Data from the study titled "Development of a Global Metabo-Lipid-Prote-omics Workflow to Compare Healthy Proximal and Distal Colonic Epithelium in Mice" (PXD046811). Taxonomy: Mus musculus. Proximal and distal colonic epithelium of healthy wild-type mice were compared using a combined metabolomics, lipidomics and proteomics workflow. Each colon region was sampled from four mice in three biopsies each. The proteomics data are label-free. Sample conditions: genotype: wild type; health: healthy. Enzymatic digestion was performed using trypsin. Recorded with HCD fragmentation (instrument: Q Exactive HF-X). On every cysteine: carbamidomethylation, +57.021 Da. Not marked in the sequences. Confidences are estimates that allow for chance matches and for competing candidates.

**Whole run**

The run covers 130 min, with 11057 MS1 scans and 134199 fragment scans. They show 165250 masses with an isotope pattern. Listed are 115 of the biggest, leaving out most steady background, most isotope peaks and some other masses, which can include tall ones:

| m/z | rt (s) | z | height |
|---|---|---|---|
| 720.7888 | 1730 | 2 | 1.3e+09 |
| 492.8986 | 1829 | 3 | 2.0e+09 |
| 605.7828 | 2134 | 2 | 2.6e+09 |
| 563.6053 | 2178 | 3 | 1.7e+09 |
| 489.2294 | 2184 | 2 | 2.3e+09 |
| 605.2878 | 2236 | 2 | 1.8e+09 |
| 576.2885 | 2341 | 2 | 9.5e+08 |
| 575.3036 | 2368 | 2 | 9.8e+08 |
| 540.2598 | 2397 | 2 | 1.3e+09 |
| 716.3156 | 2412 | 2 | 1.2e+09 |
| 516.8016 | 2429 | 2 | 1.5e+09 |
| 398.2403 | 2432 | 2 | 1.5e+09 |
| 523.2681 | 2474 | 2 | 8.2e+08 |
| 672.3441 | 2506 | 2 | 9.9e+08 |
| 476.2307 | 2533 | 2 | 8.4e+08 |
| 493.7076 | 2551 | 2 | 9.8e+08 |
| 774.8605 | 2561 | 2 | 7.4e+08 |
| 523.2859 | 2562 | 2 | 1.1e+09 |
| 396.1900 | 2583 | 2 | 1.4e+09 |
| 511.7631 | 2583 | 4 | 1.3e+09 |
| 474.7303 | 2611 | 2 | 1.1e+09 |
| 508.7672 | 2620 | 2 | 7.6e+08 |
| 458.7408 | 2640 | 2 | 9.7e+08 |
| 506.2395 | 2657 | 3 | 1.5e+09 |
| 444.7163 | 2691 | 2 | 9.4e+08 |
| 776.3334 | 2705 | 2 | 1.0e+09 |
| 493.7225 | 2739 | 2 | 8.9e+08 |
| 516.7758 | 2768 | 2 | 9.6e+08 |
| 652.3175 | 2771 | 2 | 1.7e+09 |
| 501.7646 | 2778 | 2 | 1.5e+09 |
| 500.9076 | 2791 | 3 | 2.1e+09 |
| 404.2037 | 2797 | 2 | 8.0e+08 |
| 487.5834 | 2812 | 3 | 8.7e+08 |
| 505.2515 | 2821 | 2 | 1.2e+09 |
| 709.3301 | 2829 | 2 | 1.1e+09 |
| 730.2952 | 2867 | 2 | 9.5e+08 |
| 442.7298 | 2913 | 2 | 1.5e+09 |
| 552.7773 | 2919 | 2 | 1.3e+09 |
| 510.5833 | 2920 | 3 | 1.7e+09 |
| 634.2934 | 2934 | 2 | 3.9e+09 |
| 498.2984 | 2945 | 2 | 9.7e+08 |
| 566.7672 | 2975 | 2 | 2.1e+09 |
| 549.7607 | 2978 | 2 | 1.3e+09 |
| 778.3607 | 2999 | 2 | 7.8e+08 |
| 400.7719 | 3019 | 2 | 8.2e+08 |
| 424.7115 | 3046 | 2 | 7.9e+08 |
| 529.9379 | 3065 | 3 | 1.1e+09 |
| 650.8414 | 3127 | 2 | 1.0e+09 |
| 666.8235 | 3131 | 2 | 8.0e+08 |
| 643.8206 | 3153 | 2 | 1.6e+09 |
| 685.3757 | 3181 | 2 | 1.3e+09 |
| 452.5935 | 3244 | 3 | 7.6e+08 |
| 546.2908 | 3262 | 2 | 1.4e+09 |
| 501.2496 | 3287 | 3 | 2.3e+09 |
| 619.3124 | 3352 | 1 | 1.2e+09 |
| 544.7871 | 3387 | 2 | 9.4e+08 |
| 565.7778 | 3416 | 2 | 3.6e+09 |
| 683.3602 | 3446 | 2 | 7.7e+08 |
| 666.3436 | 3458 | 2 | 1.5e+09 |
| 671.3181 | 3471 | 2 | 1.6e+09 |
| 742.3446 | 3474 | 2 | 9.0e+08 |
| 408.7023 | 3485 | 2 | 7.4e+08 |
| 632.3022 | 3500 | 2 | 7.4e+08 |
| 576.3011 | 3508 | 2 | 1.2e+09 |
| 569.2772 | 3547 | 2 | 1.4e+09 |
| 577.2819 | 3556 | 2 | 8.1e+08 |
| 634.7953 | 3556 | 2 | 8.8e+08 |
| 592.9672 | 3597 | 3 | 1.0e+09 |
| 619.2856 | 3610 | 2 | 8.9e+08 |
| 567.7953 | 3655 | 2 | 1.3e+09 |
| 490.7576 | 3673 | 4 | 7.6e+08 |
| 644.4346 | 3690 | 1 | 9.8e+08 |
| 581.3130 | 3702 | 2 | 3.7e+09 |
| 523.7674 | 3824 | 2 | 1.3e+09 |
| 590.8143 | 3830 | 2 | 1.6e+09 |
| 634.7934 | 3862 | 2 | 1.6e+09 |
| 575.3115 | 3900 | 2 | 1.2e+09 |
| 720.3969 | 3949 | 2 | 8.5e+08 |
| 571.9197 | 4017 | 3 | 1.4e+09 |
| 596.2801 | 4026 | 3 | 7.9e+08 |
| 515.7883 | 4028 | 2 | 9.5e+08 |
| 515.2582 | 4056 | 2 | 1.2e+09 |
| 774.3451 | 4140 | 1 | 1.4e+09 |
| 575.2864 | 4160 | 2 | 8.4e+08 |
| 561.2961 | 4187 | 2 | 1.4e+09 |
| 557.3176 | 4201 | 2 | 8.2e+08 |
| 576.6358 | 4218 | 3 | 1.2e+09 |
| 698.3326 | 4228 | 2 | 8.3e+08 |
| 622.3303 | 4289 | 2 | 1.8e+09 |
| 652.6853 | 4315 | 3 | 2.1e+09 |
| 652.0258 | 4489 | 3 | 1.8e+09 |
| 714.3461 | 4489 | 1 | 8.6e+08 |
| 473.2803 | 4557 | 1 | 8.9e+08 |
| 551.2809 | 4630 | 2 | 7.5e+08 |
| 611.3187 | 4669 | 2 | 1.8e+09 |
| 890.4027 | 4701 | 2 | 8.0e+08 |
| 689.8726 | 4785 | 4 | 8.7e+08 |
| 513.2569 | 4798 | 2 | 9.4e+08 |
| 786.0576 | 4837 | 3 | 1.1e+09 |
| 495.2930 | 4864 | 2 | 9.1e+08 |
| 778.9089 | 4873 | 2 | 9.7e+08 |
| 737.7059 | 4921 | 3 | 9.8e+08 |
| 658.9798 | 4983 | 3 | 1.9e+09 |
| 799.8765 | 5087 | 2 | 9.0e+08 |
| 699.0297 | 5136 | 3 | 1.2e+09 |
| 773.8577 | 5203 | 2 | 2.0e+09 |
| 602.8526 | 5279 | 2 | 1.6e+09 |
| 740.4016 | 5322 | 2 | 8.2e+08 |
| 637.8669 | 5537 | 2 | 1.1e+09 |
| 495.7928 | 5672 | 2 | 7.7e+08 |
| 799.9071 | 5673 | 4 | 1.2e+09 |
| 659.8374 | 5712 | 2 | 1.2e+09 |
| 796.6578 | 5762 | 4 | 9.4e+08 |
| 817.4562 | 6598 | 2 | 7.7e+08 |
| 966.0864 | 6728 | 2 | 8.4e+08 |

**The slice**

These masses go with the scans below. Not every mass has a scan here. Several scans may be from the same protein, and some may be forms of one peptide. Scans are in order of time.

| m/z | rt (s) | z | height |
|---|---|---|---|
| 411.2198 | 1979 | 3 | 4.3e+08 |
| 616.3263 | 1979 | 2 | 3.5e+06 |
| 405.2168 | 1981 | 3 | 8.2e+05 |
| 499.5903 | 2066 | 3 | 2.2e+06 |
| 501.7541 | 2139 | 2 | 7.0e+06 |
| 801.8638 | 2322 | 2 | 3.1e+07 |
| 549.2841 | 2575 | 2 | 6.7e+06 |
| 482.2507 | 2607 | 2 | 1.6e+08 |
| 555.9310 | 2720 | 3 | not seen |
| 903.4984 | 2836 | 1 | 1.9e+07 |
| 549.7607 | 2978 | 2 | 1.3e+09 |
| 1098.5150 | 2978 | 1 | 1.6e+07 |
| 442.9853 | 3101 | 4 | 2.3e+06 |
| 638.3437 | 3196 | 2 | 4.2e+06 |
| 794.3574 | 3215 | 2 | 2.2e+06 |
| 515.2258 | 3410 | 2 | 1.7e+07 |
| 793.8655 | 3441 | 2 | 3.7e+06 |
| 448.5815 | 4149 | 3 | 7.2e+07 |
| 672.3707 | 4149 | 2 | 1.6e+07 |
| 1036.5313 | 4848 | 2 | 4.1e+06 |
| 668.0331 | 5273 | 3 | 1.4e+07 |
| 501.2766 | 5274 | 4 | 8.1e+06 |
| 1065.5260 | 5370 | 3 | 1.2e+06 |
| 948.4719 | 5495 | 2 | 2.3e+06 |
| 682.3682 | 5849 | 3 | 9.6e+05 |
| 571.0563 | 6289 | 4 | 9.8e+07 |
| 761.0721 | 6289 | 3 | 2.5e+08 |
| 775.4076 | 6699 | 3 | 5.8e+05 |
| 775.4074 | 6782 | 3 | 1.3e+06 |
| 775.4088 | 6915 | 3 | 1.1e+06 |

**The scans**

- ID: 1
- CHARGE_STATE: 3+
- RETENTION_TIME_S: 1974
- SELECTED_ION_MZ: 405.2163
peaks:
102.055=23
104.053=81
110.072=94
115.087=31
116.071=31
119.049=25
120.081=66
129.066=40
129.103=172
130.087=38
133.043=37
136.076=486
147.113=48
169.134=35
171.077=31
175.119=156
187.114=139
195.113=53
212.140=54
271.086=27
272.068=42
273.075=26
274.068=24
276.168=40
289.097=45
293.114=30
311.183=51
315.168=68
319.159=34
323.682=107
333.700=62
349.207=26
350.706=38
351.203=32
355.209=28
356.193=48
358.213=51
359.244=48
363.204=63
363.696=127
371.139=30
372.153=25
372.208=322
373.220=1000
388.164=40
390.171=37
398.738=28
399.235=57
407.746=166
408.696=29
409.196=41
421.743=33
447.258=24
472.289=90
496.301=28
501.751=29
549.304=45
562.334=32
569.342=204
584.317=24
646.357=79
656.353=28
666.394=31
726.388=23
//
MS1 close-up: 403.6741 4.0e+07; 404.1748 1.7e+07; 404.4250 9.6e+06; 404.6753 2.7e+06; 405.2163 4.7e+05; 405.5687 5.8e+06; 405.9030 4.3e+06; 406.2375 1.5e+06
ID: T(-18.01)KFETEHALR
Confidence: very weak, 35%
From: Keratin, type I cytoskeletal 19 (Krt19, P19001) (or a close relative), if the peptide is right
Interpreted peaks: 102.055 -> imm E; 110.072 -> imm H; 120.081 -> imm F; 175.119 -> y1+; 195.113 -> b2-NH3+; 212.140 -> b2+; 359.244 -> y3+; 363.696 -> y6++; 496.301 -> y4+; 501.751 -> y8++; 726.388 -> y6+

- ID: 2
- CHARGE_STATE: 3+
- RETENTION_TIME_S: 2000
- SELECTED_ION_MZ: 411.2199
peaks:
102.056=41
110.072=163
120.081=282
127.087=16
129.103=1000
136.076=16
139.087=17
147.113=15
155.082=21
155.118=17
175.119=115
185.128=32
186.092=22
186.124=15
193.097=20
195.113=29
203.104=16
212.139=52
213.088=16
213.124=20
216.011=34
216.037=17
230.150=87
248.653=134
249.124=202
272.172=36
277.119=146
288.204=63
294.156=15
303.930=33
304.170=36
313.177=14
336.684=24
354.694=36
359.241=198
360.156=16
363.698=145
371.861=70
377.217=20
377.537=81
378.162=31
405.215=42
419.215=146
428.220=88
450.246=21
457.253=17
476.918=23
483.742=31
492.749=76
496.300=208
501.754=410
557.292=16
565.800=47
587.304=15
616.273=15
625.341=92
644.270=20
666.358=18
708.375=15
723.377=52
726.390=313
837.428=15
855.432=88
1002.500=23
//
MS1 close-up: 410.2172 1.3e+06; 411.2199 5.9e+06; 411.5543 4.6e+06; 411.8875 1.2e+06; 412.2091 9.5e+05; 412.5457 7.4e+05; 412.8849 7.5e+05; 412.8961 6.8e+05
ID: TKFETEHALR
Confidence: very strong, 99%
From: Keratin, type I cytoskeletal 19 (Krt19, P19001) (or a close relative)
Interpreted peaks: 102.056 -> imm E; 110.072 -> imm H; 120.081 -> imm F; 175.119 -> y1+; 185.128 -> internal-AL; 212.139 -> b2-H2O+; 213.124 -> b2-NH3+; 230.150 -> b2+; 248.653 -> y4++; 249.124 -> internal-FE-CO; 277.119 -> internal-FE; 288.204 -> y2+; 304.170 -> y5-H2O++; 313.177 -> y5++; 354.694 -> y6-H2O++; 359.241 -> y3+; 363.698 -> y6++; 377.217 -> b3+; 377.537 -> y9+++; 405.215 -> precursor-H2O+++; 419.215 -> y7-H2O++; 428.220 -> y7++; 492.749 -> y8-H2O++; 496.300 -> y4+; 501.754 -> y8++; 557.292 -> y9-NH3++; 565.800 -> y9++; 625.341 -> y5+; 708.375 -> y6-H2O+; 726.390 -> y6+; 837.428 -> y7-H2O+; 855.432 -> y7+; 1002.500 -> y8+

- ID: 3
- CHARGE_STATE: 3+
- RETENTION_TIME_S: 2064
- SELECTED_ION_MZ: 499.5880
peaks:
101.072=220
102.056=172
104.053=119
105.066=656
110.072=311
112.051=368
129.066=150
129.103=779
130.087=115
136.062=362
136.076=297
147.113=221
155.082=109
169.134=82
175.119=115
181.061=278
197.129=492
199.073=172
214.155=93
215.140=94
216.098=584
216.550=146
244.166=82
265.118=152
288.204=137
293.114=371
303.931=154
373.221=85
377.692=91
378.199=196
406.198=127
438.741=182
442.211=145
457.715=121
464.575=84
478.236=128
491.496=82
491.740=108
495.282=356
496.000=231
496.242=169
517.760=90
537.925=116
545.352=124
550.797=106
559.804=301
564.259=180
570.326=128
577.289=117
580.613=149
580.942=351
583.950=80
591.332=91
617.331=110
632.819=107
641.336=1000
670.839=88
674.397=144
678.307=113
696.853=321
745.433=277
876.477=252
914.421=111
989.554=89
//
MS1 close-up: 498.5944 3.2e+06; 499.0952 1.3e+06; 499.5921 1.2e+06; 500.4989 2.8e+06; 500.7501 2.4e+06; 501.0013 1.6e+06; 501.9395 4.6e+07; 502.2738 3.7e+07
ID: SQYEIMAEKNRK
Confidence: very strong, 99%
From: Keratin, type I cytoskeletal 19 (Krt19, P19001) (or a close relative)
Interpreted peaks: 101.072 -> imm Q; 102.056 -> imm E; 104.053 -> imm M; 129.103 -> y1-H2O+; 130.087 -> y1-NH3+; 136.076 -> imm Y; 147.113 -> y1+; 199.073 -> b2-NH3+; 216.098 -> b2+; 373.221 -> y6++; 406.198 -> internal-YEI; 438.741 -> y7++; 495.282 -> y8++; 545.352 -> y4+; 550.797 -> y9-H2O++; 559.804 -> y9++; 632.819 -> y10-NH3++; 641.336 -> y10++; 674.397 -> y5+; 696.853 -> y11-NH3++; 745.433 -> y6+; 876.477 -> y7+; 989.554 -> y8+

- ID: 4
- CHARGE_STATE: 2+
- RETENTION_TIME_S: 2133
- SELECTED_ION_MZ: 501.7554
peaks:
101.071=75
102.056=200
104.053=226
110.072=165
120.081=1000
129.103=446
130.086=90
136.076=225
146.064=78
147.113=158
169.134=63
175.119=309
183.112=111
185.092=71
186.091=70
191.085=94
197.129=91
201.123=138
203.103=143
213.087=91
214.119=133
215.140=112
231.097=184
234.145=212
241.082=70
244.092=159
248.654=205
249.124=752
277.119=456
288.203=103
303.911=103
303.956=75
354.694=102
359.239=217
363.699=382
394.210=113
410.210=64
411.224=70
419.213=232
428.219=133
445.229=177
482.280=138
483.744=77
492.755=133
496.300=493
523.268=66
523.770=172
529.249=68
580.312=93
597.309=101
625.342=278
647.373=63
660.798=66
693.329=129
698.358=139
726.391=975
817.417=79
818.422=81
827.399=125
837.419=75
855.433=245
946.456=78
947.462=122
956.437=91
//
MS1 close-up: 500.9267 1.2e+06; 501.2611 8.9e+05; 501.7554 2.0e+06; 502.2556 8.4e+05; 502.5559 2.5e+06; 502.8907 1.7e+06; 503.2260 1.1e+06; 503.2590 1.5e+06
Against scan 2, the neutral mass is about 229.14 Da lighter. Recurring here: scan 2's y3+, y4+, y4++, y5+, y6+, y6++, y7+ and y7++.
ID: FETEHALR
Confidence: very strong, 99%
From: Keratin, type I cytoskeletal 19 (Krt19, P19001) (or a close relative)
Interpreted peaks: 102.056 -> imm E; 110.072 -> imm H; 120.081 -> imm F; 175.119 -> y1+; 203.103 -> internal-ET-CO; 213.087 -> internal-ET-H2O; 231.097 -> internal-ET; 248.654 -> y4++; 249.124 -> a2+; 277.119 -> b2+; 288.203 -> y2+; 354.694 -> y6-H2O++; 359.239 -> y3+; 363.699 -> y6++; 419.213 -> y7-H2O++; 428.219 -> y7++; 496.300 -> y4+; 625.342 -> y5+; 726.391 -> y6+; 837.419 -> y7-H2O+; 855.433 -> y7+
Probably mixed in: MSTETEETDGHLR, 3+, precursor 502.56. Ions: 482.280 -> y4+; 597.309 -> y5+; 698.358 -> y6+; 827.399 -> y7+

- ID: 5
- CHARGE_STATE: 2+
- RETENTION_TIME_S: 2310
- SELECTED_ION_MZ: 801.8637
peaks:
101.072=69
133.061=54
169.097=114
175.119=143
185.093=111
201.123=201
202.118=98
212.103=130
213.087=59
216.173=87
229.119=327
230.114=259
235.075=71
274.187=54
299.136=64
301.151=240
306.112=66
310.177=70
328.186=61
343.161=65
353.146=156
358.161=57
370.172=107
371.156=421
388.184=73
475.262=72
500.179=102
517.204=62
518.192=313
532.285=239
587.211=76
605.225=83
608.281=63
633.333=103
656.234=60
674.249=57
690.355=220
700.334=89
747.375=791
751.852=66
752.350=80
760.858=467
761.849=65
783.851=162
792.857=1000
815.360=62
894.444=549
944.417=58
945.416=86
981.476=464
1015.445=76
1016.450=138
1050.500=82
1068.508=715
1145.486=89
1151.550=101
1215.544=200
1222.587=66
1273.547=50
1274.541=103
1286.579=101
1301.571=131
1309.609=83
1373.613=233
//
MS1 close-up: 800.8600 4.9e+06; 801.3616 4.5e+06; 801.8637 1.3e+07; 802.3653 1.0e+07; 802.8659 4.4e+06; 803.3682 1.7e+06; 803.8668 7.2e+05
ID: QTSAM(+15.99)SSFGGTGGGSVR
Confidence: very strong, 99%
From: Keratin, type I cytoskeletal 19 (Krt19, P19001) (or a close relative)
Interpreted peaks: 101.072 -> a1+; 175.119 -> y1+; 202.118 -> a2+; 212.103 -> b2-H2O+; 213.087 -> b2-NH3+; 230.114 -> b2+; 235.075 -> internal-M(+15.99)S; 274.187 -> y2+; 299.136 -> b3-H2O+; 301.151 -> internal-GGSV; 306.112 -> internal-SAM(+15.99); 370.172 -> b4-H2O+; 371.156 -> b4-NH3+; 388.184 -> b4+; 475.262 -> y5+; 517.204 -> b5-H2O+; 518.192 -> b5-NH3+; 532.285 -> y6+; 605.225 -> b6-NH3+; 608.281 -> y13++; 633.333 -> y7+; 690.355 -> y8+; 747.375 -> y9+; 792.857 -> precursor-H2O++; 894.444 -> y10+; 981.476 -> y11+; 1050.500 -> y12-H2O+; 1068.508 -> y12+; 1151.550 -> y13-CH4SO+; 1215.544 -> y13+; 1222.587 -> y14-CH4SO+; 1286.579 -> y14+; 1309.609 -> y15-CH4SO+; 1373.613 -> y15+

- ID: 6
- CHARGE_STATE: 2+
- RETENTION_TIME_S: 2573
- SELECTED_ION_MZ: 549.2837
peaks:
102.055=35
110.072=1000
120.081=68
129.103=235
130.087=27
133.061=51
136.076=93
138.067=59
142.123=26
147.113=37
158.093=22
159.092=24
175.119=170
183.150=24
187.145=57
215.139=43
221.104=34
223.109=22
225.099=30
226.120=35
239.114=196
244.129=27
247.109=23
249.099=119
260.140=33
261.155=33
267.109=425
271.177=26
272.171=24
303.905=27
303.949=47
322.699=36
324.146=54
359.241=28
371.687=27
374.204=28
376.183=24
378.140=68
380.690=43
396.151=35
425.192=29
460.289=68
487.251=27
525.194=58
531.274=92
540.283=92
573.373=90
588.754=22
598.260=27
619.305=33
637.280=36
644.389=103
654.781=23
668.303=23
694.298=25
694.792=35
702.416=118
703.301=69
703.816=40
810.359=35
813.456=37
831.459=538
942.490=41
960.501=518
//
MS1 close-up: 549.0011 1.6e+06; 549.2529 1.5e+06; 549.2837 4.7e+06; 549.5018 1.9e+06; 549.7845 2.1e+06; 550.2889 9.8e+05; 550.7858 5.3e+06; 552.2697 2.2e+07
ID: HEEEITALR
Confidence: very strong, 99%
From: Keratin, type I cytoskeletal 19 (Krt19, P19001) (or a close relative)
Interpreted peaks: 102.055 -> imm E; 110.072 -> imm H; 158.093 -> y1-NH3+; 175.119 -> y1+; 187.145 -> internal-IT-CO; 215.139 -> internal-IT; 239.114 -> a2+; 249.099 -> b2-H2O+; 267.109 -> b2+; 271.177 -> y2-NH3+; 359.241 -> y3+; 378.140 -> b3-H2O+; 396.151 -> b3+; 460.289 -> y4+; 525.194 -> b4+; 540.283 -> precursor-H2O++; 573.373 -> y5+; 702.416 -> y6+; 810.359 -> b7+; 831.459 -> y7+; 942.490 -> y8-H2O+; 960.501 -> y8+

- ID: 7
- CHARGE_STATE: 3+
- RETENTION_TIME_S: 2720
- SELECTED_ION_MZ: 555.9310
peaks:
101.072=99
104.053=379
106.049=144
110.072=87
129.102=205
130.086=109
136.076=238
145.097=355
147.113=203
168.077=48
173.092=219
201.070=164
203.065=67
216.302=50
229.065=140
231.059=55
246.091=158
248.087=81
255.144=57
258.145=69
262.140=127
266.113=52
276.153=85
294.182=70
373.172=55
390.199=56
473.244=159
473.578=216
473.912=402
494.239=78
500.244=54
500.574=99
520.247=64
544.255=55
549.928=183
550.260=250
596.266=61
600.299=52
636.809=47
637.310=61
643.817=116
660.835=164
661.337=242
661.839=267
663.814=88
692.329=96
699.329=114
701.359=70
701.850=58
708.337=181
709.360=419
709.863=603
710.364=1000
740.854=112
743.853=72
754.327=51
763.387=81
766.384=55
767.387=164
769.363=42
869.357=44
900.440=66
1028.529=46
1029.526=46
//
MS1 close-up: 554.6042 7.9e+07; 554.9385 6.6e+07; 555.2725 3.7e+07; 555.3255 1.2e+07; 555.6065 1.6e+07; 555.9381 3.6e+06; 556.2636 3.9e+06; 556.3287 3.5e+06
ID: QGPGPSRDYNHYFK
Confidence: very strong, 99%
From: Keratin, type I cytoskeletal 19 (Krt19, P19001) (or a close relative)
Interpreted peaks: 101.072 -> a1+; 110.072 -> imm H; 129.102 -> y1-H2O+; 130.086 -> y1-NH3+; 136.076 -> imm Y; 147.113 -> y1+; 168.077 -> b2-H2O+; 255.144 -> a3+; 266.113 -> b3-NH3+; 294.182 -> y2+; 494.239 -> y12+++; 549.928 -> precursor-H2O+++; 550.260 -> precursor-NH3+++; 596.266 -> b11-H2O++; 663.814 -> y10++; 692.329 -> y11++; 740.854 -> y12++; 769.363 -> y13++

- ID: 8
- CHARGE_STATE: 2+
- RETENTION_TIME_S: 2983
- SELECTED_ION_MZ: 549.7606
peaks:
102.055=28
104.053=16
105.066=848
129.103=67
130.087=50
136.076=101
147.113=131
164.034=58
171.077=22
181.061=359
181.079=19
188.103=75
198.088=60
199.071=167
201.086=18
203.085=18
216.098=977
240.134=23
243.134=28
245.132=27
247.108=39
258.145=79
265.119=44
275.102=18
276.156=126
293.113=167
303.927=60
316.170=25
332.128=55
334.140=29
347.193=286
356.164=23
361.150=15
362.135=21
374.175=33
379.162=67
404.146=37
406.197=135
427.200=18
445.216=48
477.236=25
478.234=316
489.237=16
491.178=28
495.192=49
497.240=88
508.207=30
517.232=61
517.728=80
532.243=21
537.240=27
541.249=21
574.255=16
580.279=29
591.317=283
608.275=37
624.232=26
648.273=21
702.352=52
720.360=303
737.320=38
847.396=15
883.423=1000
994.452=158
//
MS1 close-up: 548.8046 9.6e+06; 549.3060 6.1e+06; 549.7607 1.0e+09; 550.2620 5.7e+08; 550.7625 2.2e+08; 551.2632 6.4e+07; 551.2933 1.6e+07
Relative to scan 3, this peptide measures about 398.24 Da lighter. Recurring here: scan 3's b2+ and y1+. Moved by the same mass: that scan's y5+ to 276.156 (y2+ here), y6+ to 347.193 (y3+ here), y7+ to 478.234 (y4+ here), y8+ to 591.317 (y5+ here).
ID: SQYEIMAEK
Confidence: very strong, 99%
From: Keratin, type I cytoskeletal 19 (Krt19, P19001) (or a close relative)
Interpreted peaks: 102.055 -> imm E; 104.053 -> imm M; 129.103 -> y1-H2O+; 130.087 -> y1-NH3+; 136.076 -> imm Y; 147.113 -> y1+; 188.103 -> a2+; 198.088 -> b2-H2O+; 199.071 -> b2-NH3+; 201.086 -> internal-AE; 203.085 -> internal-MA; 216.098 -> b2+; 243.134 -> internal-EI; 245.132 -> internal-IM; 258.145 -> y2-H2O+; 265.119 -> internal-YE-CO; 275.102 -> internal-YE-H2O; 276.156 -> y2+; 293.113 -> internal-YE; 316.170 -> internal-IMA; 332.128 -> internal-MAE; 347.193 -> y3+; 356.164 -> internal-EIM-H2O; 361.150 -> b3-H2O+; 362.135 -> b3-NH3+; 374.175 -> internal-EIM; 379.162 -> b3+; 406.197 -> internal-YEI; 445.216 -> internal-EIMA; 478.234 -> y4+; 491.178 -> b4-NH3+; 497.240 -> y8-H2O++; 508.207 -> b4+; 537.240 -> internal-YEIM; 541.249 -> precursor-NH3++; 591.317 -> y5+; 702.352 -> y6-H2O+; 720.360 -> y6+; 883.423 -> y7+; 994.452 -> y8-NH3+

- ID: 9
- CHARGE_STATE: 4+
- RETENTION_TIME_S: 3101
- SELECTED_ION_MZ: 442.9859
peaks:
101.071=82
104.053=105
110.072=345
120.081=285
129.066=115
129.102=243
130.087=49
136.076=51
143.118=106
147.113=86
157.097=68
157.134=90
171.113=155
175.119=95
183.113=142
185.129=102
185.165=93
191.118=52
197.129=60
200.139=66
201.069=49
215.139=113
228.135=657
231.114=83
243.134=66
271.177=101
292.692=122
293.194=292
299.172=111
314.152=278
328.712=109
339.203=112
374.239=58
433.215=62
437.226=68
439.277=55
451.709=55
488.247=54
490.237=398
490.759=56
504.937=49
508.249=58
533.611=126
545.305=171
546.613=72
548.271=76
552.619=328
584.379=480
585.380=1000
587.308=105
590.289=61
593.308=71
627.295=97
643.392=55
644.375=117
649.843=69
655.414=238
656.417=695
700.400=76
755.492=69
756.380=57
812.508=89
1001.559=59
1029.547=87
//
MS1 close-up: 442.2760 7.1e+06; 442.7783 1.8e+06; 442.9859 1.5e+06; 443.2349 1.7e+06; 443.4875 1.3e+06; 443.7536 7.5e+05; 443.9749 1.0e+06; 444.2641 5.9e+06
ID: IGSGGVFRAPSIHGGSGGR
Confidence: very strong, 99%
From: Keratin, type I cytoskeletal 19 (Krt19, P19001) (or a close relative)
Interpreted peaks: 110.072 -> imm H; 120.081 -> imm F; 143.118 -> a2+; 171.113 -> b2+; 175.119 -> y1+; 314.152 -> y7++; 433.215 -> y5+; 490.237 -> y6+; 533.611 -> y17+++; 552.619 -> y18+++; 627.295 -> y7+; 649.843 -> y13++; 1001.559 -> a11+; 1029.547 -> b11+
Probably mixed in: AGVAPLQVK, 2+, precursor 441.77. Ions: 129.066 -> b2+; 147.113 -> y1+; 228.135 -> b3+; 299.172 -> b4+; 374.239 -> y3+; 584.379 -> y5+; 655.414 -> y6+

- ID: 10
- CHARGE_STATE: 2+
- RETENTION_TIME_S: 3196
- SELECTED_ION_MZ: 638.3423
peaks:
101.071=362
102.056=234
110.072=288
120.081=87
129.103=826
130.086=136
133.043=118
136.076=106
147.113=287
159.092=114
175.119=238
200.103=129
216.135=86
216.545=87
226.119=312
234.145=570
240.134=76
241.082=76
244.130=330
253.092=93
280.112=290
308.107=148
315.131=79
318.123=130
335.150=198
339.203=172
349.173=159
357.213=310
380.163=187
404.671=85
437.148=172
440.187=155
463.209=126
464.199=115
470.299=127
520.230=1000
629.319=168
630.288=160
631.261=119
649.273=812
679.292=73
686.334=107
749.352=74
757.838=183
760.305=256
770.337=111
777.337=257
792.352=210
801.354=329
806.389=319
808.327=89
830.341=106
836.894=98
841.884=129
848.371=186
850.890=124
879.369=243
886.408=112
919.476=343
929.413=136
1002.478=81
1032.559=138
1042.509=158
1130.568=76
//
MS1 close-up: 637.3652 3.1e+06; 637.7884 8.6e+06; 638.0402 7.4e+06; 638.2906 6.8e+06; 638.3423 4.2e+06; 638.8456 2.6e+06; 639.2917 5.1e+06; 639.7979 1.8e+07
ID: DKILGATIDN(+0.98)SK
Confidence: very strong, 99%
From: Keratin, type I cytoskeletal 19 (Krt19, P19001) (or a close relative)
Interpreted peaks: 129.103 -> y1-H2O+; 130.086 -> y1-NH3+; 147.113 -> y1+; 216.135 -> a2+; 226.119 -> b2-H2O+; 234.145 -> y2+; 244.130 -> b2+; 339.203 -> b3-H2O+; 349.173 -> y3+; 357.213 -> b3+; 464.199 -> y4+; 470.299 -> b4+; 806.389 -> y8+; 919.476 -> y9+; 1032.559 -> y10+

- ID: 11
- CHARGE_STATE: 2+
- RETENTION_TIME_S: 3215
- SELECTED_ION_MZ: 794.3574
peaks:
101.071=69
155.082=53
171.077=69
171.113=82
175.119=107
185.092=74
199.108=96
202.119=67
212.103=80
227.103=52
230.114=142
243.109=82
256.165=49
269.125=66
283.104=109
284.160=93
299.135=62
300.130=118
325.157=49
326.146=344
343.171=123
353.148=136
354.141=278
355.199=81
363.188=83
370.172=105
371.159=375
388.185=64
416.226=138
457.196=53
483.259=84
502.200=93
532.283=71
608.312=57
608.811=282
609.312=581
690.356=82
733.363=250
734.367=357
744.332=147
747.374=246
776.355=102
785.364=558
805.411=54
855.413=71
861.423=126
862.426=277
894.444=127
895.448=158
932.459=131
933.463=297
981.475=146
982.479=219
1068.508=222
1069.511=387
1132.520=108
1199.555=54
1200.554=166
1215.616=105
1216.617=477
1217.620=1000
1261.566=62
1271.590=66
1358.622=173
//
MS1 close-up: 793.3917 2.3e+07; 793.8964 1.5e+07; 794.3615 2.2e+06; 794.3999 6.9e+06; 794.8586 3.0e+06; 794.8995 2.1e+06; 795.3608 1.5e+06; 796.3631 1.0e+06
ID: no reliable match

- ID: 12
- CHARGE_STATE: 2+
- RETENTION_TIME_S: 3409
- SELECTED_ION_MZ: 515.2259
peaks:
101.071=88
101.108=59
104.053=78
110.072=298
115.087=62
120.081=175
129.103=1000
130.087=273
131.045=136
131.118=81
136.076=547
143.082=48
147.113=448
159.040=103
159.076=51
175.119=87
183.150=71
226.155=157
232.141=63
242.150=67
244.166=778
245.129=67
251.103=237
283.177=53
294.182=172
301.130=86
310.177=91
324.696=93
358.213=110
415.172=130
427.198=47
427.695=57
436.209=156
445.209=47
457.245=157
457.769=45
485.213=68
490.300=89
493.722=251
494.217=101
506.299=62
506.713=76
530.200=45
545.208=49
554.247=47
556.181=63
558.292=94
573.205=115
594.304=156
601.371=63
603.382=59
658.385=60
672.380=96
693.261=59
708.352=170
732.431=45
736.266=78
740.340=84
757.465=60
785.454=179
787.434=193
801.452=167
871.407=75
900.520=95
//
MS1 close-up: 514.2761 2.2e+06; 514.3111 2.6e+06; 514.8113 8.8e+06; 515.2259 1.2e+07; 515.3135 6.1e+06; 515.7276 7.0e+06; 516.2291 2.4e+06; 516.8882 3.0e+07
ID: (+43.01)-DYNHYFK
Confidence: strong, 85%
From: Keratin, type I cytoskeletal 19 (Krt19, P19001) (or a close relative)
Interpreted peaks: 101.108 -> imm K; 110.072 -> imm H; 120.081 -> imm F; 129.103 -> y1-H2O+; 130.087 -> y1-NH3+; 131.045 -> a1+; 136.076 -> imm Y; 147.113 -> y1+; 159.040 -> b1+; 294.182 -> y2+; 415.172 -> internal-YNH; 427.695 -> y6-NH3++; 436.209 -> y6++; 457.245 -> y3+; 506.713 -> precursor-NH3++; 545.208 -> a4+; 556.181 -> b4-NH3+; 573.205 -> b4+; 594.304 -> y4+; 708.352 -> y5+; 736.266 -> b5+; 871.407 -> y6+

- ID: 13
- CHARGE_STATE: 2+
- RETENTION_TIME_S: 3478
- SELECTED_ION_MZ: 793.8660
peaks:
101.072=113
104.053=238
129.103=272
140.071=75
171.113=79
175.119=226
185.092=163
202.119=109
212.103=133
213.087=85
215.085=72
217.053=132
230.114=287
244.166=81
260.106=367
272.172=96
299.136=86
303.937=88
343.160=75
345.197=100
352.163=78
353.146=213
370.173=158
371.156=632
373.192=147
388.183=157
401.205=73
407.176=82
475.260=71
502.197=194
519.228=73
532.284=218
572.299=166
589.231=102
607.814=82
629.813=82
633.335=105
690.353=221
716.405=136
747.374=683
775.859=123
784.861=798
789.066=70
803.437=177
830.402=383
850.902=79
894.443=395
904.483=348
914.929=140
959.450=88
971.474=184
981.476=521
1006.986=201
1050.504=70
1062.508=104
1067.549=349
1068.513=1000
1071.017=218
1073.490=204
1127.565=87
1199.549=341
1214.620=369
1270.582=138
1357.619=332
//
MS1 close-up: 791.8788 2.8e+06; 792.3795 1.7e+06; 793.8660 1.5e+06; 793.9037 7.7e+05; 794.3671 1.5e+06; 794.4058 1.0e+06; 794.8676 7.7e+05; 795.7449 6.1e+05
Compared with scan 5, this peptide measures about 16.00 Da lighter. Shared peaks include that scan's y5+, y6+, y7+, y8+, y9+, y10+, y11+ and y12+. Moved by the same mass: that scan's y13+ to 1199.549, y14+ to 1270.582, y15+ to 1357.619.
ID: QTSAMSSFGGTGGGSVR
Confidence: very strong, 99%
From: Keratin, type I cytoskeletal 19 (Krt19, P19001) (or a close relative)
Interpreted peaks: 101.072 -> a1+; 104.053 -> imm M; 175.119 -> y1+; 202.119 -> a2+; 212.103 -> b2-H2O+; 213.087 -> b2-NH3+; 230.114 -> b2+; 299.136 -> b3-H2O+; 370.173 -> b4-H2O+; 371.156 -> b4-NH3+; 388.183 -> b4+; 475.260 -> y5+; 502.197 -> b5-NH3+; 519.228 -> b5+; 532.284 -> y6+; 589.231 -> b6-NH3+; 633.335 -> y7+; 690.353 -> y8+; 747.374 -> y9+; 784.861 -> precursor-H2O++; 894.443 -> y10+; 981.476 -> y11+; 1050.504 -> y12-H2O+; 1068.513 -> y12+; 1199.549 -> y13+; 1270.582 -> y14+; 1357.619 -> y15+
Probably mixed in: AVTELNEPLSNEDR, 2+, precursor 793.89. Ions: 171.113 -> b2+; 401.205 -> b4+; 830.402 -> y7+; 959.450 -> y8+; 1073.490 -> y9+

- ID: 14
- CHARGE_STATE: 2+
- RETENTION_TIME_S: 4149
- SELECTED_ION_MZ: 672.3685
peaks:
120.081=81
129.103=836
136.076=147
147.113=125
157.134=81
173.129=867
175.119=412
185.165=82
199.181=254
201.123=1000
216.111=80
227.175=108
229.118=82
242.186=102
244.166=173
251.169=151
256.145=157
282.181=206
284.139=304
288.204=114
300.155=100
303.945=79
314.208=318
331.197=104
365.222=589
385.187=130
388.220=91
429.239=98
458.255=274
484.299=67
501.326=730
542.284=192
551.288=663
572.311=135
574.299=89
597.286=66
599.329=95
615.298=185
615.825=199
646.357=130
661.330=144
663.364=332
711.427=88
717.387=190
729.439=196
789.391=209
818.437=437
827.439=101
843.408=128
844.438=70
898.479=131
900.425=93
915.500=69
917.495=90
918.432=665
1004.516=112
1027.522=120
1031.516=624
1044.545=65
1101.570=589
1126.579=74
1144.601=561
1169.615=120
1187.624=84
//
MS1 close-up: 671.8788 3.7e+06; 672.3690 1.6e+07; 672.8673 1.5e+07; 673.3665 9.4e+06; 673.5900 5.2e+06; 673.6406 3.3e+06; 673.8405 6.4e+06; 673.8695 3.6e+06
ID: LSVEADIN(+0.98)GLRR
Confidence: very strong, 99%
From: Keratin, type I cytoskeletal 19 (Krt19, P19001) (or a close relative)
Interpreted peaks: 173.129 -> a2+; 175.119 -> y1+; 201.123 -> b2+; 229.118 -> internal-VE; 282.181 -> b3-H2O+; 300.155 -> internal-VEA; 365.222 -> y6++; 429.239 -> b4+; 458.255 -> y8++; 484.299 -> y4-NH3+; 501.326 -> y4+; 572.311 -> y10++; 597.286 -> b6-H2O+; 599.329 -> y5-NH3+; 615.298 -> b6+; 615.825 -> y11++; 663.364 -> precursor-H2O++; 729.439 -> y6+; 827.439 -> y7-NH3+; 843.408 -> b8+; 898.479 -> y8-NH3+; 900.425 -> b9+; 915.500 -> y8+; 1027.522 -> y9-NH3+; 1044.545 -> y9+; 1126.579 -> y10-NH3+; 1169.615 -> b11+

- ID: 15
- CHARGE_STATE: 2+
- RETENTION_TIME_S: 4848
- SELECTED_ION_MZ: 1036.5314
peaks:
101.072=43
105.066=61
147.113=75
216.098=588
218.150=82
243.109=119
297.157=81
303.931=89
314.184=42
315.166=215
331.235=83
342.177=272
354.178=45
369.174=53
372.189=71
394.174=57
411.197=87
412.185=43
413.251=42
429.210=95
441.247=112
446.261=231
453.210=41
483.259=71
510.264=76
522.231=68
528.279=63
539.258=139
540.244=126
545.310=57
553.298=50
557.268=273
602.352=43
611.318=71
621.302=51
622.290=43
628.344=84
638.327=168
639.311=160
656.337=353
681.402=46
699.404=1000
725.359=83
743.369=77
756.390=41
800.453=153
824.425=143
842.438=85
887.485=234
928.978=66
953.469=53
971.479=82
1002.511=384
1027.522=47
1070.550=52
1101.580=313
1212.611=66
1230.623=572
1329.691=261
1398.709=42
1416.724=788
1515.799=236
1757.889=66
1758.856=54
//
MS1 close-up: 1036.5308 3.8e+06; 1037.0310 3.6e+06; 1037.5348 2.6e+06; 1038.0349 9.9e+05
ID: SQVGGQVSVEVDSTPGVDLAK
Confidence: very strong, 99%
From: Keratin, type I cytoskeletal 19 (Krt19, P19001) (or a close relative)
Interpreted peaks: 101.072 -> imm Q; 147.113 -> y1+; 216.098 -> b2+; 218.150 -> y2+; 243.109 -> internal-GGQ; 297.157 -> b3-H2O+; 315.166 -> b3+; 331.235 -> y3+; 342.177 -> internal-QVGG; 354.178 -> b4-H2O+; 369.174 -> internal-PGVD; 372.189 -> b4+; 411.197 -> b5-H2O+; 412.185 -> b5-NH3+; 429.210 -> b5+; 446.261 -> y4+; 539.258 -> b6-H2O+; 540.244 -> b6-NH3+; 553.298 -> internal-PGVDLA; 557.268 -> b6+; 602.352 -> y6+; 628.344 -> a7+; 638.327 -> b7-H2O+; 639.311 -> b7-NH3+; 656.337 -> b7+; 699.404 -> y7+; 725.359 -> b8-H2O+; 743.369 -> b8+; 800.453 -> y8+; 824.425 -> b9-H2O+; 842.438 -> b9+; 887.485 -> y9+; 928.978 -> y19++; 953.469 -> b10-H2O+; 971.479 -> b10+; 1002.511 -> y10+; 1027.522 -> precursor-H2O++; 1070.550 -> b11+; 1101.580 -> y11+; 1212.611 -> y12-H2O+; 1230.623 -> y12+; 1329.691 -> y13+; 1398.709 -> y14-H2O+; 1416.724 -> y14+; 1515.799 -> y15+; 1757.889 -> y18+

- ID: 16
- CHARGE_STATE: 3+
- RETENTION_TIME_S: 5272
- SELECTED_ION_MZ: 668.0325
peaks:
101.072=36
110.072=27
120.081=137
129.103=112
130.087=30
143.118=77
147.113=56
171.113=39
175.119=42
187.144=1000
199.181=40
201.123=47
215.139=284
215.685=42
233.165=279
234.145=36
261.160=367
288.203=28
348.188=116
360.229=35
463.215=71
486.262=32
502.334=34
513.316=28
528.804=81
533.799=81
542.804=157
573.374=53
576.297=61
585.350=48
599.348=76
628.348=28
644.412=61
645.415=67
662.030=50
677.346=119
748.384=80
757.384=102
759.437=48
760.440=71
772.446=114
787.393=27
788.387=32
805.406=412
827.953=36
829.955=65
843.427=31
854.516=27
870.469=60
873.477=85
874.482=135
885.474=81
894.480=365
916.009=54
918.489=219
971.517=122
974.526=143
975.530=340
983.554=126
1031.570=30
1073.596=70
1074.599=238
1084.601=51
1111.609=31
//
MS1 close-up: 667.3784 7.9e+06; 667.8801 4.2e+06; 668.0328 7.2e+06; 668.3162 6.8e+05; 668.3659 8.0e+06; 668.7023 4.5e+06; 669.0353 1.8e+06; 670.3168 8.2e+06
ID: TIEDLRDKILGATIDNSK
Confidence: very strong, 99%
From: Keratin, type I cytoskeletal 19 (Krt19, P19001) (or a close relative)
Interpreted peaks: 129.103 -> y1-H2O+; 130.087 -> y1-NH3+; 143.118 -> internal-LG-CO; 147.113 -> y1+; 171.113 -> internal-LG; 187.144 -> a2+; 215.139 -> b2+; 234.145 -> y2+; 348.188 -> y3+; 463.215 -> y4+; 486.262 -> b8++; 513.316 -> internal-LRDK; 533.799 -> b9-H2O++; 542.804 -> b9++; 576.297 -> y5+; 599.348 -> b10++; 662.030 -> precursor-H2O+++; 677.346 -> y6+; 748.384 -> y7+; 772.446 -> y14++; 787.393 -> y8-H2O+; 788.387 -> y8-NH3+; 805.406 -> y8+; 827.953 -> b15++; 829.955 -> y15++; 843.427 -> b7+; 885.474 -> y16-H2O++; 894.480 -> y16++; 918.489 -> y9+; 971.517 -> b8+; 1031.570 -> y10+; 1084.601 -> b9+

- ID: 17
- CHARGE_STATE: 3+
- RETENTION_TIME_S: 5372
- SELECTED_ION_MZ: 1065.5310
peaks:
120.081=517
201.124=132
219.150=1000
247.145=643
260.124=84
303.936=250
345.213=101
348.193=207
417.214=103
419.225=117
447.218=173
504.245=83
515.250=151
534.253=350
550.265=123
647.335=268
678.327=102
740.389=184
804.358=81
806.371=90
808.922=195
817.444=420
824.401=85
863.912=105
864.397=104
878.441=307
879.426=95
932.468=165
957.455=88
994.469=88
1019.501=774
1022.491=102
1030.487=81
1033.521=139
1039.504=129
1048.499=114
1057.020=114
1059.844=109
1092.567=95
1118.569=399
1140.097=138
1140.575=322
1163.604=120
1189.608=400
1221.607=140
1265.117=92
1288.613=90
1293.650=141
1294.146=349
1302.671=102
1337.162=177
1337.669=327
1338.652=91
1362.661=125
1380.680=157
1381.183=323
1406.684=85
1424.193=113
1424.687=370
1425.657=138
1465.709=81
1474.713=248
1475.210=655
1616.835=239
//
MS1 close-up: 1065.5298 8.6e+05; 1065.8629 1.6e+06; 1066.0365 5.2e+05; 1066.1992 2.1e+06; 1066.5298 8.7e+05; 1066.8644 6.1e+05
ID: FVTSSSGSYGGVR(+14.02)GGSFSGTLAVSDGLLSGNEK
Confidence: moderate, 80%
From: Keratin, type I cytoskeletal 19 (Krt19, P19001) (or a close relative), if the peptide is right
Interpreted peaks: 120.081 -> imm F; 201.124 -> internal-VT; 219.150 -> a2+; 247.145 -> b2+; 348.193 -> b3+; 417.214 -> b4-H2O+; 447.218 -> y4+; 504.245 -> b5-H2O+; 534.253 -> y5+; 647.335 -> y6+; 817.444 -> y8+; 824.401 -> b17++; 932.468 -> y9+; 994.469 -> b21-H2O++; 1019.501 -> y10+; 1030.487 -> b22-NH3++; 1033.521 -> y21++; 1059.844 -> precursor-NH3+++; 1118.569 -> y11+; 1140.097 -> y24++; 1189.608 -> y12+; 1221.607 -> y25++; 1293.650 -> y27++; 1294.146 -> y27++ isotope; 1337.162 -> y28++; 1337.669 -> y28++ isotope; 1338.652 -> b14-H2O+; 1380.680 -> y29++; 1381.183 -> y29++ isotope; 1424.193 -> y30++; 1424.687 -> y30++ isotope; 1465.709 -> y31-H2O++; 1474.713 -> y31++; 1475.210 -> y31++ isotope

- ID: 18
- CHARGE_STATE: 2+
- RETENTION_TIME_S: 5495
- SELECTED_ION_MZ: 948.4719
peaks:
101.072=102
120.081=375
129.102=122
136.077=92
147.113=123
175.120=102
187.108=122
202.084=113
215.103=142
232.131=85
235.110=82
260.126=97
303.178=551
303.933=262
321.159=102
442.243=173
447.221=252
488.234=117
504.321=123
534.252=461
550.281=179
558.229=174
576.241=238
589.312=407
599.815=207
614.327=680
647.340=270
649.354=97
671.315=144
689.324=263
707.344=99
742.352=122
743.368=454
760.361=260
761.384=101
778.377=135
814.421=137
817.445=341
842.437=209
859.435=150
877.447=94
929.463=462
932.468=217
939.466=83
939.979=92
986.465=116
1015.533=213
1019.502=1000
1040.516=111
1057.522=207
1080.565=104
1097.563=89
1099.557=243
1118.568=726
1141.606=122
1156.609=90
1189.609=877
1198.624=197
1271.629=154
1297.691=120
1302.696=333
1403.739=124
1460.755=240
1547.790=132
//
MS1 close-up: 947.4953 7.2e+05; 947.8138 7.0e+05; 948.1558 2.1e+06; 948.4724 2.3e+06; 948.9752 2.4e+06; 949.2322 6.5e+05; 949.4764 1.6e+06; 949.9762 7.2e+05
ID: GGSFSGTLAVSDGLLSGNEK
Confidence: very strong, 99%
From: Keratin, type I cytoskeletal 19 (Krt19, P19001) (or a close relative)
Interpreted peaks: 120.081 -> imm F; 129.102 -> y1-H2O+; 147.113 -> y1+; 187.108 -> internal-VS; 202.084 -> b3+; 235.110 -> internal-SF; 447.221 -> y4+; 534.252 -> y5+; 576.241 -> b7-H2O+; 647.340 -> y6+; 689.324 -> b8-H2O+; 707.344 -> b8+; 760.361 -> b9-H2O+; 778.377 -> b9+; 817.445 -> y8+; 859.435 -> b10-H2O+; 877.447 -> b10+; 932.468 -> y9+; 939.466 -> precursor-H2O++; 1019.502 -> y10+; 1118.568 -> y11+; 1189.609 -> y12+; 1302.696 -> y13+; 1403.739 -> y14+; 1460.755 -> y15+; 1547.790 -> y16+

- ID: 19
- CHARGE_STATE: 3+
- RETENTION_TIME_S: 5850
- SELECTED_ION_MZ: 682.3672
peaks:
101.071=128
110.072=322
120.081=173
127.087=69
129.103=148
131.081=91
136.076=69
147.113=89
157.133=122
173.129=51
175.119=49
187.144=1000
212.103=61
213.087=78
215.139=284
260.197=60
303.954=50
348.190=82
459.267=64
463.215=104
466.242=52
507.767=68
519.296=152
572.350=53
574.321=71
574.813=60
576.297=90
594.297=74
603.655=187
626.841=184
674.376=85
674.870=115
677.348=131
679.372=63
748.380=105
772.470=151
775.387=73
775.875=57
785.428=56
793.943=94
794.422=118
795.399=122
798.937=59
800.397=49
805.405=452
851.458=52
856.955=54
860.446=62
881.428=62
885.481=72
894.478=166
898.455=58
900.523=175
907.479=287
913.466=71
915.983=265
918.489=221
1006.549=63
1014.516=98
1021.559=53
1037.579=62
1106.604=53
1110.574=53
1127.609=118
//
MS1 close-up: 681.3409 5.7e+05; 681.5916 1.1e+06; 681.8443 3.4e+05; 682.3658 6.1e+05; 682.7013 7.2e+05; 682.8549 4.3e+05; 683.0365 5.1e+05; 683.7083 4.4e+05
Relative to scan 16, the neutral mass is about 43.00 Da heavier. Shared peaks include scan 16's y1+, y3+, y4+, y5+, y6+, y7+, y8+ and y9+. Moved by the same mass, divided by the ion's charge: that scan's b8+ to 1014.516, b8++ to 507.767, b9+ to 1127.609, y14++ to 793.943, y15++ to 851.458.
ID: TIEDLRDK(+43.01)ILGATIDNSK
Confidence: strong, 85%
From: Keratin, type I cytoskeletal 19 (Krt19, P19001) (or a close relative)
Interpreted peaks: 129.103 -> y1-H2O+; 147.113 -> y1+; 187.144 -> a2+; 215.139 -> b2+; 348.190 -> y3+; 463.215 -> y4+; 507.767 -> b8++; 576.297 -> y5+; 677.348 -> y6+; 748.380 -> y7+; 785.428 -> y14-NH3++; 793.943 -> y14++; 805.405 -> y8+; 851.458 -> y15++; 907.479 -> y16-NH3++; 915.983 -> y16++; 918.489 -> y9+; 1014.516 -> b8+; 1110.574 -> b9-NH3+; 1127.609 -> b9+

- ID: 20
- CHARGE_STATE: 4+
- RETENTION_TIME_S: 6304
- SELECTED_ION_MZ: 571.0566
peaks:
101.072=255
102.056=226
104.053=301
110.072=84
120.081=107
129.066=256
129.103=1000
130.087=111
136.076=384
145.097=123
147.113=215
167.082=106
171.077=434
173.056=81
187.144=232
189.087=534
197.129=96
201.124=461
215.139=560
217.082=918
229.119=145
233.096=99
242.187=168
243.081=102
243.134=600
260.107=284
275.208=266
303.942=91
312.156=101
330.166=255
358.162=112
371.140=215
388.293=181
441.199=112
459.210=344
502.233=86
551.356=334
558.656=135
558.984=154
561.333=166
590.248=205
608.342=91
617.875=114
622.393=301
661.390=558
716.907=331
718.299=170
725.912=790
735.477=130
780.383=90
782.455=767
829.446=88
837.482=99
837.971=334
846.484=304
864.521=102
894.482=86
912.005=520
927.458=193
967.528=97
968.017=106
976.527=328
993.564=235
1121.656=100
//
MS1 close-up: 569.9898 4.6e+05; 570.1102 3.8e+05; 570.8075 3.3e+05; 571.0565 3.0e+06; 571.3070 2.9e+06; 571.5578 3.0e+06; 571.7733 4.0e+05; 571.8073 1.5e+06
ID: TDLEMQIESLKEELAYLKK
Confidence: very strong, 99%
From: Keratin, type I cytoskeletal 19 (Krt19, P19001) (or a close relative)
Interpreted peaks: 101.072 -> imm Q; 102.056 -> imm E; 104.053 -> imm M; 129.103 -> y1-H2O+; 130.087 -> y1-NH3+; 136.076 -> imm Y; 147.113 -> y1+; 189.087 -> a2+; 201.124 -> internal-SL; 215.139 -> internal-LE-CO; 217.082 -> b2+; 229.119 -> internal-DL; 242.187 -> internal-LK; 243.134 -> internal-LE; 260.107 -> internal-MQ; 275.208 -> y2+; 312.156 -> b3-H2O+; 330.166 -> b3+; 358.162 -> internal-DLE; 388.293 -> y3+; 441.199 -> b4-H2O+; 459.210 -> b4+; 502.233 -> internal-LEMQ; 551.356 -> y4+; 561.333 -> y9++; 590.248 -> b5+; 608.342 -> y15+++; 617.875 -> y10++; 622.393 -> y5+; 661.390 -> y11++; 716.907 -> y12-H2O++; 725.912 -> y12++; 735.477 -> y6+; 782.455 -> y13++; 837.482 -> y14-H2O++; 837.971 -> y14-NH3++; 846.484 -> y14++; 864.521 -> y7+; 912.005 -> y15++; 967.528 -> y16-H2O++; 968.017 -> y16-NH3++; 976.527 -> y16++; 993.564 -> y8+; 1121.656 -> y9+

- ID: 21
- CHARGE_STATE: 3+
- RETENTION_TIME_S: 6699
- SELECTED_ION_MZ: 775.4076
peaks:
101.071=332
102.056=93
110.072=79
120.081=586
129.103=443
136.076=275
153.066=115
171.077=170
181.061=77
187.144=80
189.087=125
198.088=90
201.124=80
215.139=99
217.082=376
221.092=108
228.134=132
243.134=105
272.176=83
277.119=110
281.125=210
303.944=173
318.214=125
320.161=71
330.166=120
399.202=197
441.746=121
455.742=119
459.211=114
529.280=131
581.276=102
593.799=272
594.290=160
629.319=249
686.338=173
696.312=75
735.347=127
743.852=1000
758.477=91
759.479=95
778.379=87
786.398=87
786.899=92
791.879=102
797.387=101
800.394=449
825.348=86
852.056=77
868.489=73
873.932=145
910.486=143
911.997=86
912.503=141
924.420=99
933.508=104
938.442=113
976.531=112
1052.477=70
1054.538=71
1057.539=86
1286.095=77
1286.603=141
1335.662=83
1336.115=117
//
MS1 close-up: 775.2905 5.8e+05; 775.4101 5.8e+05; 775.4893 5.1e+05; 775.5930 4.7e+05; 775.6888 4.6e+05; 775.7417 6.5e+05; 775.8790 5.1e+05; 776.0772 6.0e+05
ID: TDLEMQIESLKEELAYLK(+43.01)K
Confidence: very weak, 35%
From: Keratin, type I cytoskeletal 19 (Krt19, P19001) (or a close relative), if the peptide is right
Interpreted peaks: 101.071 -> imm Q; 102.056 -> imm E; 129.103 -> y1-H2O+; 136.076 -> imm Y; 189.087 -> a2+; 217.082 -> b2+; 318.214 -> y2+; 330.166 -> b3+; 459.211 -> b4+; 933.508 -> y15++

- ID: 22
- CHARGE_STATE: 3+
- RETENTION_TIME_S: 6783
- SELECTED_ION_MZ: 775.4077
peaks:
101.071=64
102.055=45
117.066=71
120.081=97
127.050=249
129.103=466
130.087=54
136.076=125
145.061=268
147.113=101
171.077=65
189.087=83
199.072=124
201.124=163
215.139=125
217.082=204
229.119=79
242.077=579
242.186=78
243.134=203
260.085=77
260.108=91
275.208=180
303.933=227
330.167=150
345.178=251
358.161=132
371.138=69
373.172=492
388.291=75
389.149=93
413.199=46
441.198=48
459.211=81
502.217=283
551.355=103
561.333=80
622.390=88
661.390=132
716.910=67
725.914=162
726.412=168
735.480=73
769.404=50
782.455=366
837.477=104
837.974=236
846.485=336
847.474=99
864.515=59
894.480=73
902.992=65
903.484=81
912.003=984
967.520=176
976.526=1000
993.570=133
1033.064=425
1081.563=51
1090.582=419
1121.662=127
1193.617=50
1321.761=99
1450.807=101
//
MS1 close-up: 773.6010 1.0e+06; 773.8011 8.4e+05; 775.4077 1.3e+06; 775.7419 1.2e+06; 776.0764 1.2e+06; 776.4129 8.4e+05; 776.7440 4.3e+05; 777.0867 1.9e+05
Compared with scan 20, this peptide measures about 43.00 Da heavier. Shared peaks include that scan's y9+, y9++, y11++, y12++, y13++, y14++, y15++ and y16++. Shifted by that mass: scan 20's b2+ to 260.085, b3+ to 373.172, b4+ to 502.217.
ID: (+43.01)-TDLEMQIESLKEELAYLKK
Confidence: strong, 90%
From: Keratin, type I cytoskeletal 19 (Krt19, P19001) (or a close relative)
Interpreted peaks: 101.071 -> imm Q; 102.055 -> imm E; 117.066 -> a1+; 129.103 -> y1-H2O+; 130.087 -> y1-NH3+; 136.076 -> imm Y; 145.061 -> b1+; 147.113 -> y1+; 189.087 -> internal-ES-CO; 199.072 -> internal-ES-H2O; 201.124 -> internal-SL; 215.139 -> internal-LE-CO; 217.082 -> internal-ES; 229.119 -> internal-DL; 242.077 -> b2-H2O+; 242.186 -> internal-LK; 243.134 -> internal-LE; 260.085 -> b2+; 260.108 -> internal-MQ; 275.208 -> y2+; 330.167 -> internal-IES; 345.178 -> a3+; 358.161 -> internal-DLE; 371.138 -> internal-EMQ-H2O; 373.172 -> b3+; 388.291 -> y3+; 389.149 -> internal-EMQ; 502.217 -> b4+; 551.355 -> y4+; 561.333 -> y9++; 622.390 -> y5+; 661.390 -> y11++; 716.910 -> y12-H2O++; 725.914 -> y12++; 726.412 -> y12++ isotope; 735.480 -> y6+; 769.404 -> precursor-H2O+++; 782.455 -> y13++; 837.477 -> y14-H2O++; 837.974 -> y14-NH3++; 846.485 -> y14++; 864.515 -> y7+; 902.992 -> y15-H2O++; 903.484 -> y15-NH3++; 912.003 -> y15++; 967.520 -> y16-H2O++; 976.526 -> y16++; 993.570 -> y8+; 1033.064 -> y17++; 1081.563 -> y18-H2O++; 1090.582 -> y18++; 1121.662 -> y9+; 1321.761 -> y11+; 1450.807 -> y12+

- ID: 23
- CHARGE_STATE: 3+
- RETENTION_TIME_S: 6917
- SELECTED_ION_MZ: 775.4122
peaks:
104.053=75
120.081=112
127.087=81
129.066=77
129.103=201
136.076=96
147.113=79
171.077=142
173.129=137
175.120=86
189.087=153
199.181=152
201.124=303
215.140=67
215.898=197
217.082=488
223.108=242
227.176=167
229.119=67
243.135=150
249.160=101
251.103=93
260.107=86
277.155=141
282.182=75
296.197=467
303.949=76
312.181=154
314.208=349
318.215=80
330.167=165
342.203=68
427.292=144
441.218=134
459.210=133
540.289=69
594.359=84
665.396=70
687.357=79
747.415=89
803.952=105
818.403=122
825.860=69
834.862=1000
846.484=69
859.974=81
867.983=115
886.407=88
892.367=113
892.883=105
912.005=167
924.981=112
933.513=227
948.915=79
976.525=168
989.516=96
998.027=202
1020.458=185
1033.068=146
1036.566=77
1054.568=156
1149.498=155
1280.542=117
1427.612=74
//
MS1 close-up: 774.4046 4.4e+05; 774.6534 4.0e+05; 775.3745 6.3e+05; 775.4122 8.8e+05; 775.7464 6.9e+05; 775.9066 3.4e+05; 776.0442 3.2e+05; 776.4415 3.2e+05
Relative to scan 20, this peptide measures about 43.02 Da heavier. Recurring here: that scan's b2+, b3+, b4+ and y1+. Shifted by that mass, divided by the ion's charge: that scan's y4+ to 594.359, y5+ to 665.396, y8+ to 1036.566, y12++ to 747.415, y13++ to 803.952.
ID: TDLEMQIESLKEELAYLK(+43.01)K
Confidence: strong, 90%
From: Keratin, type I cytoskeletal 19 (Krt19, P19001) (or a close relative)
Interpreted peaks: 104.053 -> imm M; 129.103 -> y1-H2O+; 136.076 -> imm Y; 147.113 -> y1+; 189.087 -> a2+; 217.082 -> b2+; 318.215 -> y2+; 330.167 -> b3+; 459.210 -> b4+; 594.359 -> y4+; 665.396 -> y5+; 747.415 -> y12++; 803.952 -> y13++; 867.983 -> y14++; 924.981 -> y15-NH3++; 933.513 -> y15++; 989.516 -> y16-NH3++; 998.027 -> y16++; 1036.566 -> y8+; 1054.568 -> y17++

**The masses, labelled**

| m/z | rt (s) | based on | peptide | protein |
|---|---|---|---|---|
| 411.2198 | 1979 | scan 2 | TKFETEHALR | Krt19 (or a close relative) |
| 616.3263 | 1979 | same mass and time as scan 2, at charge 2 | TKFETEHALR | Krt19 (or a close relative) |
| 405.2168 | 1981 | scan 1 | T(-18.01)KFETEHALR (only a guess) | Krt19 (or a close relative), if the peptide is right |
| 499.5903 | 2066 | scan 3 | SQYEIMAEKNRK | Krt19 (or a close relative) |
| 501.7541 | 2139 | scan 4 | FETEHALR | Krt19 (or a close relative) |
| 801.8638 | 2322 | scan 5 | QTSAM(+15.99)SSFGGTGGGSVR | Krt19 (or a close relative) |
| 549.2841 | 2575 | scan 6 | HEEEITALR | Krt19 (or a close relative) |
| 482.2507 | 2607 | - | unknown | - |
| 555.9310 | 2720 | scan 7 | QGPGPSRDYNHYFK | Krt19 (or a close relative) |
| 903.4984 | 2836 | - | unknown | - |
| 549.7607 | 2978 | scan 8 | SQYEIMAEK | Krt19 (or a close relative) |
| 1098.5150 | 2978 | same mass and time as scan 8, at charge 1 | SQYEIMAEK | Krt19 (or a close relative) |
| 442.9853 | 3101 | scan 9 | IGSGGVFRAPSIHGGSGGR | Krt19 (or a close relative) |
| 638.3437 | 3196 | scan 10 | DKILGATIDN(+0.98)SK | Krt19 (or a close relative) |
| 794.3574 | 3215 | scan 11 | unknown | - |
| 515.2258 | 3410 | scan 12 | (+43.01)-DYNHYFK | Krt19 (or a close relative) |
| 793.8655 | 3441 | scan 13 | QTSAMSSFGGTGGGSVR | Krt19 (or a close relative) |
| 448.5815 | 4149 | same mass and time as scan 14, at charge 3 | LSVEADIN(+0.98)GLRR | Krt19 (or a close relative) |
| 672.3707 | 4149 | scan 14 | LSVEADIN(+0.98)GLRR | Krt19 (or a close relative) |
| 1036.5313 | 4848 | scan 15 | SQVGGQVSVEVDSTPGVDLAK | Krt19 (or a close relative) |
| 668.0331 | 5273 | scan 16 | TIEDLRDKILGATIDNSK | Krt19 (or a close relative) |
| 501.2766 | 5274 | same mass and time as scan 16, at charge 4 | TIEDLRDKILGATIDNSK | Krt19 (or a close relative) |
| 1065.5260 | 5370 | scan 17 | FVTSSSGSYGGVR(+14.02)GGSFSGTLAVSDGLLSGNEK (uncertain) | Krt19 (or a close relative), if the peptide is right |
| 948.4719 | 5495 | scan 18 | GGSFSGTLAVSDGLLSGNEK | Krt19 (or a close relative) |
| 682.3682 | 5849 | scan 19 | TIEDLRDK(+43.01)ILGATIDNSK | Krt19 (or a close relative) |
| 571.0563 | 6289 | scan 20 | TDLEMQIESLKEELAYLKK | Krt19 (or a close relative) |
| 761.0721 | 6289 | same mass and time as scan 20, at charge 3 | TDLEMQIESLKEELAYLKK | Krt19 (or a close relative) |
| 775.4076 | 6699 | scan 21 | TDLEMQIESLKEELAYLK(+43.01)K (only a guess) | Krt19 (or a close relative), if the peptide is right |
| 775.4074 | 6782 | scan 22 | (+43.01)-TDLEMQIESLKEELAYLKK | Krt19 (or a close relative) |
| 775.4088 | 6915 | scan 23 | TDLEMQIESLKEELAYLK(+43.01)K | Krt19 (or a close relative) |

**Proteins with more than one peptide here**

- Scans 2, 3, 4, 5, 6, 7, 8, 9, 10, 12, 13, 14, 15, 16, 18, 19, 20, 22 and 23: 15 peptides of Keratin, type I cytoskeletal 19 (Krt19, P19001). These scans cover residues 8-43, 65-84, 122-153, 170-191, 201-219, 221-250 and 257-268 of its 403 residues. Scans 1, 17 and 21 may belong here too.